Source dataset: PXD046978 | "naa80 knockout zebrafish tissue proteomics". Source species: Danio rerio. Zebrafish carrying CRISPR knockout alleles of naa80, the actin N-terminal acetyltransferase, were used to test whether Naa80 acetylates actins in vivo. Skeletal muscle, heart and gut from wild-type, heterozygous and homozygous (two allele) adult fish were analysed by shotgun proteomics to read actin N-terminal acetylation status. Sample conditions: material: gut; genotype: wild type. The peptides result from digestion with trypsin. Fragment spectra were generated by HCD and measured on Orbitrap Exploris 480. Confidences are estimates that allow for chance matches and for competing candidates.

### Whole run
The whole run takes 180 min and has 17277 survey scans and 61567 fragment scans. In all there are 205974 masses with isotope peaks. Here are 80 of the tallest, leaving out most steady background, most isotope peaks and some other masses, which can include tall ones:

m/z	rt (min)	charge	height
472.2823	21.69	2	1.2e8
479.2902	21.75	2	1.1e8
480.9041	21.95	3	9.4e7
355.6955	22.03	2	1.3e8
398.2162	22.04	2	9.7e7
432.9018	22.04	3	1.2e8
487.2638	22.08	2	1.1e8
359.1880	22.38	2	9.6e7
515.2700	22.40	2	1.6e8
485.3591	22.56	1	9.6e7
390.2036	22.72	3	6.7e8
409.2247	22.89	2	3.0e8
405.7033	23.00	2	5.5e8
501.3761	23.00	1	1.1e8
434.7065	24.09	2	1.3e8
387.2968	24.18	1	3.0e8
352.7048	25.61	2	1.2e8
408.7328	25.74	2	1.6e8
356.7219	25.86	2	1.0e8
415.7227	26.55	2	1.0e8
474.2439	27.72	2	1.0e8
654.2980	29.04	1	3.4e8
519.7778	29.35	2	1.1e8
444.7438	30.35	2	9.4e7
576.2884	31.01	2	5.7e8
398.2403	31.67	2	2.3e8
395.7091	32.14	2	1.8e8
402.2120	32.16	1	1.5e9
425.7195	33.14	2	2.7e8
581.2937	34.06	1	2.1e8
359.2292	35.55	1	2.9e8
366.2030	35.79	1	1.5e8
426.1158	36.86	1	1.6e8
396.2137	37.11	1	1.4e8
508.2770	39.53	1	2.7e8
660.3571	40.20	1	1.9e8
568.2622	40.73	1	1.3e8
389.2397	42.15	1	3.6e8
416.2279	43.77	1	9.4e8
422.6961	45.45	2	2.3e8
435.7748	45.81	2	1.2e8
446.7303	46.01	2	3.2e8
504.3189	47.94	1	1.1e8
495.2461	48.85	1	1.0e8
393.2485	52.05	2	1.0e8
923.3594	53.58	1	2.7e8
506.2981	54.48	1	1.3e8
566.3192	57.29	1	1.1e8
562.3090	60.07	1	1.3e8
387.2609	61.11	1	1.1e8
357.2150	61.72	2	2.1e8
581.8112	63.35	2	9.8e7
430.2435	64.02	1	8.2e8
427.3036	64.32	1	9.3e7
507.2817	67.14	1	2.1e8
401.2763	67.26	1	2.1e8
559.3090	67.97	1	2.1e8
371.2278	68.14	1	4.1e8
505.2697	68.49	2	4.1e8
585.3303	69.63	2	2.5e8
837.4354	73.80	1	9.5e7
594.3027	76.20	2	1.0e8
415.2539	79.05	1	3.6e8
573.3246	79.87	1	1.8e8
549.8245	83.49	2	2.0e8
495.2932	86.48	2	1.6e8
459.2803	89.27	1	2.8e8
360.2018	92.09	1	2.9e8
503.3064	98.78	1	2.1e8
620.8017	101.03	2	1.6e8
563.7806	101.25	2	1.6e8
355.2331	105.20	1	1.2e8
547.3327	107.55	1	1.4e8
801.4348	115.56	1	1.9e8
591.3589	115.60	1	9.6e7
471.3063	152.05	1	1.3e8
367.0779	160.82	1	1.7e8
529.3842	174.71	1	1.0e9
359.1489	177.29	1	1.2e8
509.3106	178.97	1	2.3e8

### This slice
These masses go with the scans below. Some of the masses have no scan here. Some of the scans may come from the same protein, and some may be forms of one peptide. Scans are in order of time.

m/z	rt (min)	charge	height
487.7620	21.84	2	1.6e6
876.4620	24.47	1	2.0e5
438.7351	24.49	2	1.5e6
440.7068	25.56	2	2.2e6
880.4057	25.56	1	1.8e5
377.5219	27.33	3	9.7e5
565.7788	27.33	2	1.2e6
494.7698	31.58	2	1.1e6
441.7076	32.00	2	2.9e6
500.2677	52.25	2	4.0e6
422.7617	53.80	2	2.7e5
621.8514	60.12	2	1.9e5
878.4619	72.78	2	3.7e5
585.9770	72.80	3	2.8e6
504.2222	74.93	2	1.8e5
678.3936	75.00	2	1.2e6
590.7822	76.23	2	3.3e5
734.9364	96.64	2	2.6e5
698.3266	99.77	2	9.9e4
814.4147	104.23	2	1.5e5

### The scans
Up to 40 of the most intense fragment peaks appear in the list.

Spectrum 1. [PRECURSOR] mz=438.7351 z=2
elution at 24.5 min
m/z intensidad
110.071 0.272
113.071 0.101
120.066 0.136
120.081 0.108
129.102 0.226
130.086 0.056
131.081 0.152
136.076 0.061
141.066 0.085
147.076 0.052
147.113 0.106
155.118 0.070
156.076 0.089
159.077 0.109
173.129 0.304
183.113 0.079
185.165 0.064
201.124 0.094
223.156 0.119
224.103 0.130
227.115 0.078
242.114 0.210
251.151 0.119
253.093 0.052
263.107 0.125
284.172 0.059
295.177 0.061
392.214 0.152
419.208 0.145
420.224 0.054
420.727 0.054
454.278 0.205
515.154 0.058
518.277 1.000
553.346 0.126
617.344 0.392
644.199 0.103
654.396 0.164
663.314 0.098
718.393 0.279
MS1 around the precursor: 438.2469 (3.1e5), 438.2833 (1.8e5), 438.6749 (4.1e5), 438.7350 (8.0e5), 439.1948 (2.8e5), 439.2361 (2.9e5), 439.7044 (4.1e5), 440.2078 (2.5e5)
Potential peptides:
* GTTVVRPM[Oxidation] | secure
Source protein: Sucrase-isomaltase, intestinal (si, A0AC58HWA7)
Matched peaks:
| m/z | ion |
|---|---|
| 131.081 | a_2 |
| 141.066 | b_2-18 |
| 159.077 | b_2 |
| 173.129 | int TV-28 |
| 183.113 | int TV-18 |
| 201.124 | int TV |
| 242.114 | b_3-18 |
| 263.107 | y_2 |
| 419.208 | y_3 |
| 454.278 | y_4-64 |
| 518.277 | y_4 |
| 553.346 | y_5-64 |
| 617.344 | y_5 |
| 654.396 | y_6-64 |
| 718.393 | y_6 |

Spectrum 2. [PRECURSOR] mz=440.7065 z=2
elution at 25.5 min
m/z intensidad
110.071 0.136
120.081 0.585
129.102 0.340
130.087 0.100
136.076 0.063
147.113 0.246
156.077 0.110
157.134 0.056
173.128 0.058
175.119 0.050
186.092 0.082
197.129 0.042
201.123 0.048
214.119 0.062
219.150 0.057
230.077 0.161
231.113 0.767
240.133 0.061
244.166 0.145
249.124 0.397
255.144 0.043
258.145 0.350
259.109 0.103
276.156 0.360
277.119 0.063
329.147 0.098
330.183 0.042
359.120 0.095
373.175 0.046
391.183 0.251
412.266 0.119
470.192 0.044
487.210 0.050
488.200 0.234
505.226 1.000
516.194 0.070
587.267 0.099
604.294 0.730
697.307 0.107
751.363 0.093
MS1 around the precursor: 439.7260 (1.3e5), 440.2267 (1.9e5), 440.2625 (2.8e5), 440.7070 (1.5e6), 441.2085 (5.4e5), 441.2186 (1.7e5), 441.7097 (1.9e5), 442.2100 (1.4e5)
Potential peptides:
* EFVNDEK | secure
Source protein: Sucrase-isomaltase, intestinal (si, A0AC58HWA7)
Matched peaks:
| m/z | ion |
|---|---|
| 120.081 | imm F |
| 129.102 | y_1-18 |
| 130.087 | y_1-17 |
| 147.113 | y_1 |
| 214.119 | int VN |
| 230.077 | int ND |
| 249.124 | a_2 |
| 258.145 | y_2-18 |
| 259.109 | b_2-18 |
| 276.156 | y_2 |
| 277.119 | b_2 |
| 329.147 | int VND |
| 359.120 | int NDE |
| 373.175 | y_3-18 |
| 391.183 | y_3 |
| 487.210 | y_4-18 |
| 488.200 | y_4-17 |
| 505.226 | y_4 |
| 587.267 | y_5-17 |
| 604.294 | y_5 |
| 751.363 | y_6 |

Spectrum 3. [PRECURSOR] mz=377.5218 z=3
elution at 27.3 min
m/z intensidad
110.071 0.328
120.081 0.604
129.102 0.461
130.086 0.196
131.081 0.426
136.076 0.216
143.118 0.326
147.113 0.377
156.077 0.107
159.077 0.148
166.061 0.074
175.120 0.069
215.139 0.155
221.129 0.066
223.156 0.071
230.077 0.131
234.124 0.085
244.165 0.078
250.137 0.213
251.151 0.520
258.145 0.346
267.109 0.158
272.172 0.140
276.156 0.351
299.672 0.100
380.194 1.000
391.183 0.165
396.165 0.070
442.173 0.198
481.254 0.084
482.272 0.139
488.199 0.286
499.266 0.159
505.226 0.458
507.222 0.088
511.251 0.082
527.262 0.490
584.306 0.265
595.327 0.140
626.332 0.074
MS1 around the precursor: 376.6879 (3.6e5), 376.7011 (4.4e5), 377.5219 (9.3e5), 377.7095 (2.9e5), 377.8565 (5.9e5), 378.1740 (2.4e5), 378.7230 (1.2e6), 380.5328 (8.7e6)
Against scan 2, this peptide measures about 250.15 Da heavier. The peaks in common include that scan's y_1, y_2, y_3 and y_4. Moved by the same mass: that scan's b_2 to 527.262 (b_4 here).
Potential peptides:
* LHEFVNDEK | secure
Source protein: Sucrase-isomaltase, intestinal (si, A0AC58HWA7)
Matched peaks:
| m/z | ion |
|---|---|
| 110.071 | imm H |
| 120.081 | imm F |
| 129.102 | y_1-18 |
| 130.086 | y_1-17 |
| 147.113 | y_1 |
| 223.156 | a_2 |
| 230.077 | int ND |
| 251.151 | b_2 |
| 258.145 | y_2-18 |
| 267.109 | int HE |
| 276.156 | y_2 |
| 380.194 | b_3 |
| 391.183 | y_3 |
| 488.199 | y_4-17 |
| 499.266 | a_4 |
| 505.226 | y_4 |
| 527.262 | b_4 |
| 626.332 | b_5 |

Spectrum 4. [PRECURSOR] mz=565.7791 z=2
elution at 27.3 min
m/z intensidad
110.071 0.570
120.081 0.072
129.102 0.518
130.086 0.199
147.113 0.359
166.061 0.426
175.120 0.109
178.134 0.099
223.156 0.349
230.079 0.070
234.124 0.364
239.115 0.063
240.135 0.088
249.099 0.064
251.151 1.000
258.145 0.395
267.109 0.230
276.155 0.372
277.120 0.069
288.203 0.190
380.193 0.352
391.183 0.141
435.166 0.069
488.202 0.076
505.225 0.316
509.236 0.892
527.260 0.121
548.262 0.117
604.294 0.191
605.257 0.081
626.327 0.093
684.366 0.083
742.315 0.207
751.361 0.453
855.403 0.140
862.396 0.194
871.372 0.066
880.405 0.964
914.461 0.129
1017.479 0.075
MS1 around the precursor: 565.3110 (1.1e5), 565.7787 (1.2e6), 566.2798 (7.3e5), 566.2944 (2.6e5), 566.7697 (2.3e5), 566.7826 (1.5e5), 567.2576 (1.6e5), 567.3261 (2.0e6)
Same neutral mass as scan 3, in a different charge state and at about the same time. Recurring here: that scan's b_2, b_3, b_4, b_5, y_1, y_2, y_3 and y_4.
Potential peptides:
* LHEFVNDEK | secure
Source protein: Sucrase-isomaltase, intestinal (si, A0AC58HWA7)
Matched peaks:
| m/z | ion |
|---|---|
| 110.071 | imm H |
| 120.081 | imm F |
| 129.102 | y_1-18 |
| 130.086 | y_1-17 |
| 147.113 | y_1 |
| 223.156 | a_2 |
| 230.079 | int ND |
| 239.115 | int HE-28 |
| 249.099 | int HE-18 |
| 251.151 | b_2 |
| 258.145 | y_2-18 |
| 267.109 | int HE |
| 276.155 | y_2 |
| 277.120 | int EF |
| 380.193 | b_3 |
| 391.183 | y_3 |
| 488.202 | y_4-17 |
| 505.225 | y_4 |
| 509.236 | y_8(2+) |
| 527.260 | b_4 |
| 604.294 | y_5 |
| 626.327 | b_5 |
| 751.361 | y_6 |
| 855.403 | b_7 |
| 862.396 | y_7-18 |
| 880.405 | y_7 |

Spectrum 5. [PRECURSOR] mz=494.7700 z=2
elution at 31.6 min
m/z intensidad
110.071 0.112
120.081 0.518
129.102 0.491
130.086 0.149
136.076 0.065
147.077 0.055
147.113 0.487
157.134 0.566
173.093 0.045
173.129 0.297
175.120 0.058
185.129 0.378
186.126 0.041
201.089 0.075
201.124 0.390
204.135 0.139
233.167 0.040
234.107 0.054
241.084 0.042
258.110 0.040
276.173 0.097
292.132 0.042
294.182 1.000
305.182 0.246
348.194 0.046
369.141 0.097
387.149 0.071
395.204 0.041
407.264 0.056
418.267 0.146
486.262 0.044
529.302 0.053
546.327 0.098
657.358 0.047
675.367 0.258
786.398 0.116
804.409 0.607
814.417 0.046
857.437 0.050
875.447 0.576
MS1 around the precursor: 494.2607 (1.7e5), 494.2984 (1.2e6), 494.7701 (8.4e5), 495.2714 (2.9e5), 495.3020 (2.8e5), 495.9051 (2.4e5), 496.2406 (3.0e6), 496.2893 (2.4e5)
Potential peptides:
* LAEEQLTGK | secure
Source protein: Sex hormone-binding globulin (shbg, Q64HD0)
Matched peaks:
| m/z | ion |
|---|---|
| 129.102 | y_1-18 |
| 130.086 | y_1-17 |
| 147.113 | y_1 |
| 157.134 | a_2 |
| 173.093 | int AE-28 |
| 185.129 | b_2 |
| 201.089 | int AE |
| 201.124 | y_4-17(2+) |
| 204.135 | y_2 |
| 258.110 | int EQ |
| 305.182 | y_3 |
| 369.141 | int EEQ-18 |
| 387.149 | int EEQ |
| 418.267 | y_4 |
| 529.302 | y_5-17 |
| 546.327 | y_5 |
| 657.358 | y_6-18 |
| 675.367 | y_6 |
| 786.398 | y_7-18 |
| 804.409 | y_7 |
| 857.437 | y_8-18 |
| 875.447 | y_8 |

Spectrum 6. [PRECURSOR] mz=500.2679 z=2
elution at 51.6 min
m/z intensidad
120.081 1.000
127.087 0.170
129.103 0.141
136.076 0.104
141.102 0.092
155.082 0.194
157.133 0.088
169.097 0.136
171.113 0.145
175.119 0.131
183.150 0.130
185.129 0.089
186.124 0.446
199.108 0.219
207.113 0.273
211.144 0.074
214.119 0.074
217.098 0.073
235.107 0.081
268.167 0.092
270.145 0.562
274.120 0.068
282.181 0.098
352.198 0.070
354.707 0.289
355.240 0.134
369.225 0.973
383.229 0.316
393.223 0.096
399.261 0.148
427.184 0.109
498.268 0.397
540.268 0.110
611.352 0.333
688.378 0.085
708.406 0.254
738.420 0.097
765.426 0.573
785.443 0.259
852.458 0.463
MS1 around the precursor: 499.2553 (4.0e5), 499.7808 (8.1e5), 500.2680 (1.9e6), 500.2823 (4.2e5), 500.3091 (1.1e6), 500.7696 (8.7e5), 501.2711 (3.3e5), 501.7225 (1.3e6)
Potential peptides:
* FSGPLEPPR | secure
Source protein: L-lactate dehydrogenase B-B chain (ldhbb, Q6DGK2)
Matched peaks:
| m/z | ion |
|---|---|
| 120.081 | imm F |
| 127.087 | int GP-28 |
| 155.082 | int GP |
| 175.119 | y_1 |
| 183.150 | int PL-28 |
| 207.113 | a_2 |
| 211.144 | int PL |
| 217.098 | b_2-18 |
| 235.107 | b_2 |
| 268.167 | int GPL |
| 274.120 | b_3-18 |
| 352.198 | y_3-17 |
| 354.707 | y_6(2+) |
| 369.225 | y_3 |
| 498.268 | y_4 |
| 611.352 | y_5 |
| 708.406 | y_6 |
| 765.426 | y_7 |
| 852.458 | y_8 |

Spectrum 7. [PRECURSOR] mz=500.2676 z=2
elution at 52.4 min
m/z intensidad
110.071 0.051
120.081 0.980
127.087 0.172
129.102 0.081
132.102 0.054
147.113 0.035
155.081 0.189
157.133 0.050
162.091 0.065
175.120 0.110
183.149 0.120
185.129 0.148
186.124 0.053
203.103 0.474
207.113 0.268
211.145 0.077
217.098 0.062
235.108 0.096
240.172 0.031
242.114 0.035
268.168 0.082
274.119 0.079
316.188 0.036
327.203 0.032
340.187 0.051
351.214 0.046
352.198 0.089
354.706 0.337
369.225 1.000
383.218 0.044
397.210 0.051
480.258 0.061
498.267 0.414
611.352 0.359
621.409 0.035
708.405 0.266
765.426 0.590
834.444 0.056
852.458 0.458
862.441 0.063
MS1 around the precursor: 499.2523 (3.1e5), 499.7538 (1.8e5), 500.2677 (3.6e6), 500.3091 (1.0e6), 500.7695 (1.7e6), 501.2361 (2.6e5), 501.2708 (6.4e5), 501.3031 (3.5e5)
Same precursor as scan 6. The peaks in common include that scan's y_1, y_3, y_4, y_5, y_6, y_6(2+), y_7 and y_8.
Potential peptides:
* FSGPLEPPR | secure
Source protein: L-lactate dehydrogenase B-B chain (ldhbb, Q6DGK2)
Matched peaks:
| m/z | ion |
|---|---|
| 120.081 | imm F |
| 127.087 | int GP-28 |
| 155.081 | int GP |
| 175.120 | y_1 |
| 183.149 | int PL-28 |
| 207.113 | a_2 |
| 211.145 | int PL |
| 217.098 | b_2-18 |
| 235.108 | b_2 |
| 242.114 | int SGP |
| 268.168 | int GPL |
| 274.119 | b_3-18 |
| 340.187 | int PLE |
| 351.214 | y_3-18 |
| 352.198 | y_3-17 |
| 354.706 | y_6(2+) |
| 369.225 | y_3 |
| 383.218 | y_7(2+) |
| 397.210 | int GPLE |
| 480.258 | y_4-18 |
| 498.267 | y_4 |
| 611.352 | y_5 |
| 708.405 | y_6 |
| 765.426 | y_7 |
| 834.444 | y_8-18 |
| 852.458 | y_8 |

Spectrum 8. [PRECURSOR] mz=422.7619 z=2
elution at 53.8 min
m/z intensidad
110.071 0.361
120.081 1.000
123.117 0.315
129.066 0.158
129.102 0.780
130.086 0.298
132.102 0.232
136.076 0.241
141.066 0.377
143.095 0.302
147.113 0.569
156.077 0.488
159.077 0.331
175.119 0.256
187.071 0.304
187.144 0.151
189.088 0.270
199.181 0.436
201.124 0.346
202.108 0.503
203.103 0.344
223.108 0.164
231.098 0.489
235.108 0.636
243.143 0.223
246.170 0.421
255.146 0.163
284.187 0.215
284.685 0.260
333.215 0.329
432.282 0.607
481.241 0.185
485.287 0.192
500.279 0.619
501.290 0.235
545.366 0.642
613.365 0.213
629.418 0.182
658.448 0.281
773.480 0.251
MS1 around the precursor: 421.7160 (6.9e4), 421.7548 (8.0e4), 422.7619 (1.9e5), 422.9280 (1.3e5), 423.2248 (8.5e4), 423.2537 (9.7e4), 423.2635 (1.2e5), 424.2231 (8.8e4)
Potential peptides:
* ADILVSVK | secure
Source protein: Sex hormone-binding globulin (shbg, Q64HD0)
Matched peaks:
| m/z | ion |
|---|---|
| 129.102 | y_1-18 |
| 130.086 | y_1-17 |
| 147.113 | y_1 |
| 159.077 | a_2 |
| 187.071 | b_2 |
| 333.215 | y_3 |
| 432.282 | y_4 |
| 545.366 | y_5 |
| 658.448 | y_6 |
| 773.480 | y_7 |

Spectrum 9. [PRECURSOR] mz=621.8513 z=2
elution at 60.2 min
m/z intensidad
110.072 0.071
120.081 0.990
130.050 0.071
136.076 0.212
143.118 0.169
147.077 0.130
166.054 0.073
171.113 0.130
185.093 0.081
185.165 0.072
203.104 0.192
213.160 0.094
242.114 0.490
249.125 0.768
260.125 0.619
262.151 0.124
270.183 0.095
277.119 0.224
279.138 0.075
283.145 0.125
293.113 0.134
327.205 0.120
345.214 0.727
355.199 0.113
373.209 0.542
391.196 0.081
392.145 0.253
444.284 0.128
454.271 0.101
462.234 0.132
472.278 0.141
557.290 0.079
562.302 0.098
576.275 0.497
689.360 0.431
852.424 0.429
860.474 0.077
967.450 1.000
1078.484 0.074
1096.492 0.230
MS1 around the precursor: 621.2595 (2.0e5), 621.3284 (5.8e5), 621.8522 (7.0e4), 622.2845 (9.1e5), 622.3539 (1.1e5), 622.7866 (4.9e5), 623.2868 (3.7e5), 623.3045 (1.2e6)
Potential peptides:
* TPALEEGVTVVK | uncertain
Source protein: Sucrase-isomaltase, intestinal (si, A0AC58HWA7), if the peptide is right
Matched peaks:
| m/z | ion |
|---|---|
| 171.113 | a_2 |
| 860.474 | y_8 |

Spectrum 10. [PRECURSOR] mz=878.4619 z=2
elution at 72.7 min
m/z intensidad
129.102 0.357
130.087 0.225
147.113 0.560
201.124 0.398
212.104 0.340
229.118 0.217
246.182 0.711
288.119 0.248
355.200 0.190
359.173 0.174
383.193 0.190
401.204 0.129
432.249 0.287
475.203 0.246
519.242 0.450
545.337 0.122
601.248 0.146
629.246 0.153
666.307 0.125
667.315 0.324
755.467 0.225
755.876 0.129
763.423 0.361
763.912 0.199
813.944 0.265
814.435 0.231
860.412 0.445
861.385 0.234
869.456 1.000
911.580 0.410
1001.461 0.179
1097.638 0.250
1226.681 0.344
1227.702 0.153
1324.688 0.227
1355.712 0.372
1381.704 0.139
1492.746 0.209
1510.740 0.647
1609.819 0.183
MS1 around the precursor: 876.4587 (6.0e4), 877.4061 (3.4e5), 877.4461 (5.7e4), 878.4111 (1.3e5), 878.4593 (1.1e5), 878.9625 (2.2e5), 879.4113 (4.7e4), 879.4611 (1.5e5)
Potential peptides:
* ETGLEEADRPLLGEVK | secure
Source protein: Sucrase-isomaltase, intestinal (si, A0AC58HWA7)
Matched peaks:
| m/z | ion |
|---|---|
| 129.102 | y_1-18 |
| 130.087 | y_1-17 |
| 147.113 | y_1 |
| 201.124 | int EV-28 |
| 229.118 | int EV |
| 246.182 | y_2 |
| 288.119 | b_3 |
| 383.193 | b_4-18 |
| 401.204 | b_4 |
| 432.249 | y_4 |
| 545.337 | y_5 |
| 755.467 | y_7 |
| 755.876 | b_14(2+) |
| 763.423 | y_14(2+) |
| 813.944 | y_15(2+) |
| 869.456 | precursor-18(2+) |
| 911.580 | y_8 |
| 1001.461 | b_9 |
| 1097.638 | y_10 |
| 1226.681 | y_11 |
| 1324.688 | b_12 |
| 1355.712 | y_12 |
| 1381.704 | b_13 |
| 1492.746 | b_14-18 |
| 1510.740 | b_14 |
| 1609.819 | b_15 |

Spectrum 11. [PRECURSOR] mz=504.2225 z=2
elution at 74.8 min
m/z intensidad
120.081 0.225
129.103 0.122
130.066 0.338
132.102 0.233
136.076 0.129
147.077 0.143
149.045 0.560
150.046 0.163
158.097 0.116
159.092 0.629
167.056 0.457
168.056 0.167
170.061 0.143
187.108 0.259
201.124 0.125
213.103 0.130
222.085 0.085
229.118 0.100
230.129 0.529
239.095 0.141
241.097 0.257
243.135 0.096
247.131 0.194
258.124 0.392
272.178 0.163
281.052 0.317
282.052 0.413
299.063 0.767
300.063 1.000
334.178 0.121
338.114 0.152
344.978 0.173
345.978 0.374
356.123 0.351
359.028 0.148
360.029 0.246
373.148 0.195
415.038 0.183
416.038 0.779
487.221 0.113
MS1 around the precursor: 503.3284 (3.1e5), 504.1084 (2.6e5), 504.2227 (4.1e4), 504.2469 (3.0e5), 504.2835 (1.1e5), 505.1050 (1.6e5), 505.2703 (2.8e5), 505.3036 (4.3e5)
Potential peptides: not identified

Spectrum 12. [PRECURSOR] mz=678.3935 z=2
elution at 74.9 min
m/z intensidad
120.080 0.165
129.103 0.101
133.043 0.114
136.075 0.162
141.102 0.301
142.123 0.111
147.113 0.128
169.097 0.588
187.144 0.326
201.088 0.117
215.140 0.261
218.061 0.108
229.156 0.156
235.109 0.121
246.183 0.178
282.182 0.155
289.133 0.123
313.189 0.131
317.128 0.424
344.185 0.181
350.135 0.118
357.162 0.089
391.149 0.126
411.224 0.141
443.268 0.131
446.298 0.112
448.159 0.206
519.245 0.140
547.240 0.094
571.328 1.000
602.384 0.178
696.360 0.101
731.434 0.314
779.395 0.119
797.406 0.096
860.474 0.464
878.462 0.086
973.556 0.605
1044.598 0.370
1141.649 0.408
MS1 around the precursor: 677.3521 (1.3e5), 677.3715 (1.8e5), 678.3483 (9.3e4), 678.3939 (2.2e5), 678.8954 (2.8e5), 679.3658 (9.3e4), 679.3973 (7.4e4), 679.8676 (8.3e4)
Potential peptides:
* ITPALEEGVTVVK | secure
Source protein: Sucrase-isomaltase, intestinal (si, A0AC58HWA7)
Matched peaks:
| m/z | ion |
|---|---|
| 129.103 | y_1-18 |
| 141.102 | int PA-28 |
| 147.113 | y_1 |
| 169.097 | int PA |
| 187.144 | a_2 |
| 215.140 | b_2 |
| 229.156 | y_2-17 |
| 246.183 | y_2 |
| 282.182 | int PAL |
| 411.224 | int PALE |
| 446.298 | y_4 |
| 571.328 | y_11(2+) |
| 602.384 | y_6 |
| 731.434 | y_7 |
| 860.474 | y_8 |
| 973.556 | y_9 |
| 1044.598 | y_10 |
| 1141.649 | y_11 |

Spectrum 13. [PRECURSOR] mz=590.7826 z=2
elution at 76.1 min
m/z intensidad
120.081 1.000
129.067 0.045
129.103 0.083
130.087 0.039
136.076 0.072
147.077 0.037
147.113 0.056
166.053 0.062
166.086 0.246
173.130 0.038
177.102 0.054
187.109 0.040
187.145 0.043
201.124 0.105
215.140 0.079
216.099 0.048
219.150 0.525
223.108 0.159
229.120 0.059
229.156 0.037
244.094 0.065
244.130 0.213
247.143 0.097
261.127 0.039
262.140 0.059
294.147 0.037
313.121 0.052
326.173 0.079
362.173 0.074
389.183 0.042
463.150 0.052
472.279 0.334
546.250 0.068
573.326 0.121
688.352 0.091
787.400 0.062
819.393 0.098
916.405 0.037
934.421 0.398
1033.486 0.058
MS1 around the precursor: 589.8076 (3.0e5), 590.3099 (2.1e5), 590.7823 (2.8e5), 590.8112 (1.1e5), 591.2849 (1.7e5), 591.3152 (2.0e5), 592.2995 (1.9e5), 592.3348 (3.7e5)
Potential peptides:
* FVDMDTPLDK | secure
Source protein: Sucrase-isomaltase, intestinal (si, A0AC58HWA7)
Matched peaks:
| m/z | ion |
|---|---|
| 120.081 | imm F |
| 129.103 | y_1-18 |
| 130.087 | y_1-17 |
| 147.113 | y_1 |
| 201.124 | int LD-28 |
| 219.150 | a_2 |
| 229.120 | int LD |
| 244.130 | y_2-18 |
| 247.143 | b_2 |
| 262.140 | y_2 |
| 326.173 | int PLD |
| 362.173 | b_3 |
| 463.150 | int DMDT |
| 472.279 | y_4 |
| 573.326 | y_5 |
| 688.352 | y_6 |
| 819.393 | y_7 |
| 916.405 | y_8-18 |
| 934.421 | y_8 |
| 1033.486 | y_9 |

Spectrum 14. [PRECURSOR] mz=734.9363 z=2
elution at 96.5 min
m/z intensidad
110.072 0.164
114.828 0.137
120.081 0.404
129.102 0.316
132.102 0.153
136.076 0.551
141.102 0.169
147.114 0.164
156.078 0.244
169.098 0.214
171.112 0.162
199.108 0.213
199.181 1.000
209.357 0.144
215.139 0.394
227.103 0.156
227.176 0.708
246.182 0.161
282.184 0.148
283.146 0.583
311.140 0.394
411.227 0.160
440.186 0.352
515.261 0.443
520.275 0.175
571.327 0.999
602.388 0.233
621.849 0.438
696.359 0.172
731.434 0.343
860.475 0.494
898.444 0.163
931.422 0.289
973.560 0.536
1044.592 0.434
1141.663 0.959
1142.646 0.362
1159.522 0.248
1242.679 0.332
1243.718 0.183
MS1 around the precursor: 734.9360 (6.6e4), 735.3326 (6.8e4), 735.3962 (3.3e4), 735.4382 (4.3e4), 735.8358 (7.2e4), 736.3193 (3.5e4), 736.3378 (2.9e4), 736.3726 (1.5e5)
Against scan 12, this peptide measures about 113.09 Da heavier. Recurring here: scan 12's y_2, y_6, y_7, y_8, y_9, y_10, y_11 and y_11(2+).
Potential peptides:
* LITPALEEGVTVVK | secure
Source protein: Sucrase-isomaltase, intestinal (si, A0AC58HWA7)
Matched peaks:
| m/z | ion |
|---|---|
| 129.102 | y_1-18 |
| 141.102 | int PA-28 |
| 147.114 | y_1 |
| 169.098 | int PA |
| 171.112 | int TP-28 |
| 199.108 | int TP |
| 199.181 | a_2 |
| 215.139 | int IT |
| 227.176 | b_2 |
| 246.182 | y_2 |
| 282.184 | int PAL |
| 411.227 | int PALE |
| 571.327 | y_11(2+) |
| 602.388 | y_6 |
| 621.849 | y_12(2+) |
| 731.434 | y_7 |
| 860.475 | y_8 |
| 973.560 | y_9 |
| 1044.592 | y_10 |
| 1141.663 | y_11 |

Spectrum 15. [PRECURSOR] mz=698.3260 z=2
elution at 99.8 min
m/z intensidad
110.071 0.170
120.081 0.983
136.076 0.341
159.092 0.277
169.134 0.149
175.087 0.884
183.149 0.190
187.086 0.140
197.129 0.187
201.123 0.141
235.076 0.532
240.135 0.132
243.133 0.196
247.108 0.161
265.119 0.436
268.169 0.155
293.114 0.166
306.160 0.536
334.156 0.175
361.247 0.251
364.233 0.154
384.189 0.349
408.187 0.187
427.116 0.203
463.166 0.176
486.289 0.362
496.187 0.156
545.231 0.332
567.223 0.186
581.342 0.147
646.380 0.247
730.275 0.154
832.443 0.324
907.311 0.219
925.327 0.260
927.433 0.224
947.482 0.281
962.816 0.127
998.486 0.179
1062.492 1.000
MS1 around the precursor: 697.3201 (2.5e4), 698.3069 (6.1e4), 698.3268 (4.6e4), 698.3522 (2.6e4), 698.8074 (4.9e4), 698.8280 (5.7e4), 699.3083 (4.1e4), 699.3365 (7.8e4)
Potential peptides:
* FWDDGEGIDTLK | probable
Source protein: Sucrase-isomaltase, intestinal (si, A0AC58HWA7)
Matched peaks:
| m/z | ion |
|---|---|
| 120.081 | imm F |
| 159.092 | imm W |
| 306.160 | a_2 |
| 334.156 | b_2 |
| 361.247 | y_3 |
| 646.380 | y_6 |
| 832.443 | y_8 |
| 947.482 | y_9 |
| 1062.492 | y_10 |

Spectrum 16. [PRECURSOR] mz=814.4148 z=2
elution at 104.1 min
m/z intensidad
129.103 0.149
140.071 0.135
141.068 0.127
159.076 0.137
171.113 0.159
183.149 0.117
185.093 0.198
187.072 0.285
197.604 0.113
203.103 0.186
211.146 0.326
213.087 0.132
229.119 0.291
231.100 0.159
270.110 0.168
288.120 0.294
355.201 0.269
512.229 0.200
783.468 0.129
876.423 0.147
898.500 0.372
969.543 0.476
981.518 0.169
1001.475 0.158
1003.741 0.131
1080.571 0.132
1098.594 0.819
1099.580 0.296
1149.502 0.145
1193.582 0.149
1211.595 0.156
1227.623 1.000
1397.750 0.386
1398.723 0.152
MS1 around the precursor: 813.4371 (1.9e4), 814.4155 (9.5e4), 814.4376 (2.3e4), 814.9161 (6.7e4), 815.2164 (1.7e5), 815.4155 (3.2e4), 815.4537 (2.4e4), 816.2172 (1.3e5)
Against scan 10, this peptide measures about 128.09 Da lighter. Recurring here: scan 10's b_3. Shifted by that mass: scan 10's y_8 to 783.468 (y_7 here), y_10 to 969.543 (y_9 here), y_11 to 1098.594 (y_10 here), y_12 to 1227.623 (y_11 here).
Potential peptides:
* ETGLEEADRPLLGEV | secure
Source protein: Sucrase-isomaltase, intestinal (si, A0AC58HWA7)
Matched peaks:
| m/z | ion |
|---|---|
| 141.068 | int TG-18 |
| 159.076 | int TG |
| 171.113 | int GL |
| 183.149 | int PL-28 |
| 187.072 | int AD |
| 203.103 | a_2 |
| 211.146 | int PL |
| 213.087 | b_2-18 |
| 229.119 | y_2-18 |
| 231.100 | b_2 |
| 270.110 | b_3-18 |
| 288.120 | b_3 |
| 512.229 | b_5-18 |
| 783.468 | y_7 |
| 898.500 | y_8 |
| 969.543 | y_9 |
| 1080.571 | y_10-18 |
| 1098.594 | y_10 |
| 1193.582 | b_11-18 |
| 1211.595 | b_11 |
| 1227.623 | y_11 |
| 1397.750 | y_13 |

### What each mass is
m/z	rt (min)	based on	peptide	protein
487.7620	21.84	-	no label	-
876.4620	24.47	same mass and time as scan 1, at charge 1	GTTVVRPM[Oxidation]	Sucrase-isomaltase, intestinal (A0AC58HWA7)
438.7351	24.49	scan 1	GTTVVRPM[Oxidation]	Sucrase-isomaltase, intestinal (A0AC58HWA7)
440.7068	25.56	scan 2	EFVNDEK	Sucrase-isomaltase, intestinal (A0AC58HWA7)
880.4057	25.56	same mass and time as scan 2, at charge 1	EFVNDEK	Sucrase-isomaltase, intestinal (A0AC58HWA7)
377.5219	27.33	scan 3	LHEFVNDEK	Sucrase-isomaltase, intestinal (A0AC58HWA7)
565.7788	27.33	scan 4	LHEFVNDEK	Sucrase-isomaltase, intestinal (A0AC58HWA7)
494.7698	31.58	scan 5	LAEEQLTGK	shbg
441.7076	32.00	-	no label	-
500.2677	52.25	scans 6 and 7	FSGPLEPPR	ldhbb
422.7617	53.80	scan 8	ADILVSVK	shbg
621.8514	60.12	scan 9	TPALEEGVTVVK (uncertain)	Sucrase-isomaltase, intestinal (A0AC58HWA7), if the peptide is right
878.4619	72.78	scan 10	ETGLEEADRPLLGEVK	Sucrase-isomaltase, intestinal (A0AC58HWA7)
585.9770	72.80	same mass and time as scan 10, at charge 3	ETGLEEADRPLLGEVK	Sucrase-isomaltase, intestinal (A0AC58HWA7)
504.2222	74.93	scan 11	no label	-
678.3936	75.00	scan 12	ITPALEEGVTVVK	Sucrase-isomaltase, intestinal (A0AC58HWA7)
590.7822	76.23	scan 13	FVDMDTPLDK	Sucrase-isomaltase, intestinal (A0AC58HWA7)
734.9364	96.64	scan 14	LITPALEEGVTVVK	Sucrase-isomaltase, intestinal (A0AC58HWA7)
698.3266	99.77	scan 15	FWDDGEGIDTLK	Sucrase-isomaltase, intestinal (A0AC58HWA7)
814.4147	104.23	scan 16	ETGLEEADRPLLGEV	Sucrase-isomaltase, intestinal (A0AC58HWA7)

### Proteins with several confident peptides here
- Scans 1, 2, 3, 4, 10, 12, 13, 14, 15 and 16: 9 peptides of Sucrase-isomaltase, intestinal (si, A0AC58HWA7). These scans cover residues 1587-1603, 1618-1631, 1654-1663, 1708-1719 and 1740-1755 of its 1809 residues. Scan 9 may belong here too.
- Scans 5 and 8: 2 peptides of Sex hormone-binding globulin (shbg, Q64HD0). These scans cover residues 102-109 and 149-157 of its 381 residues.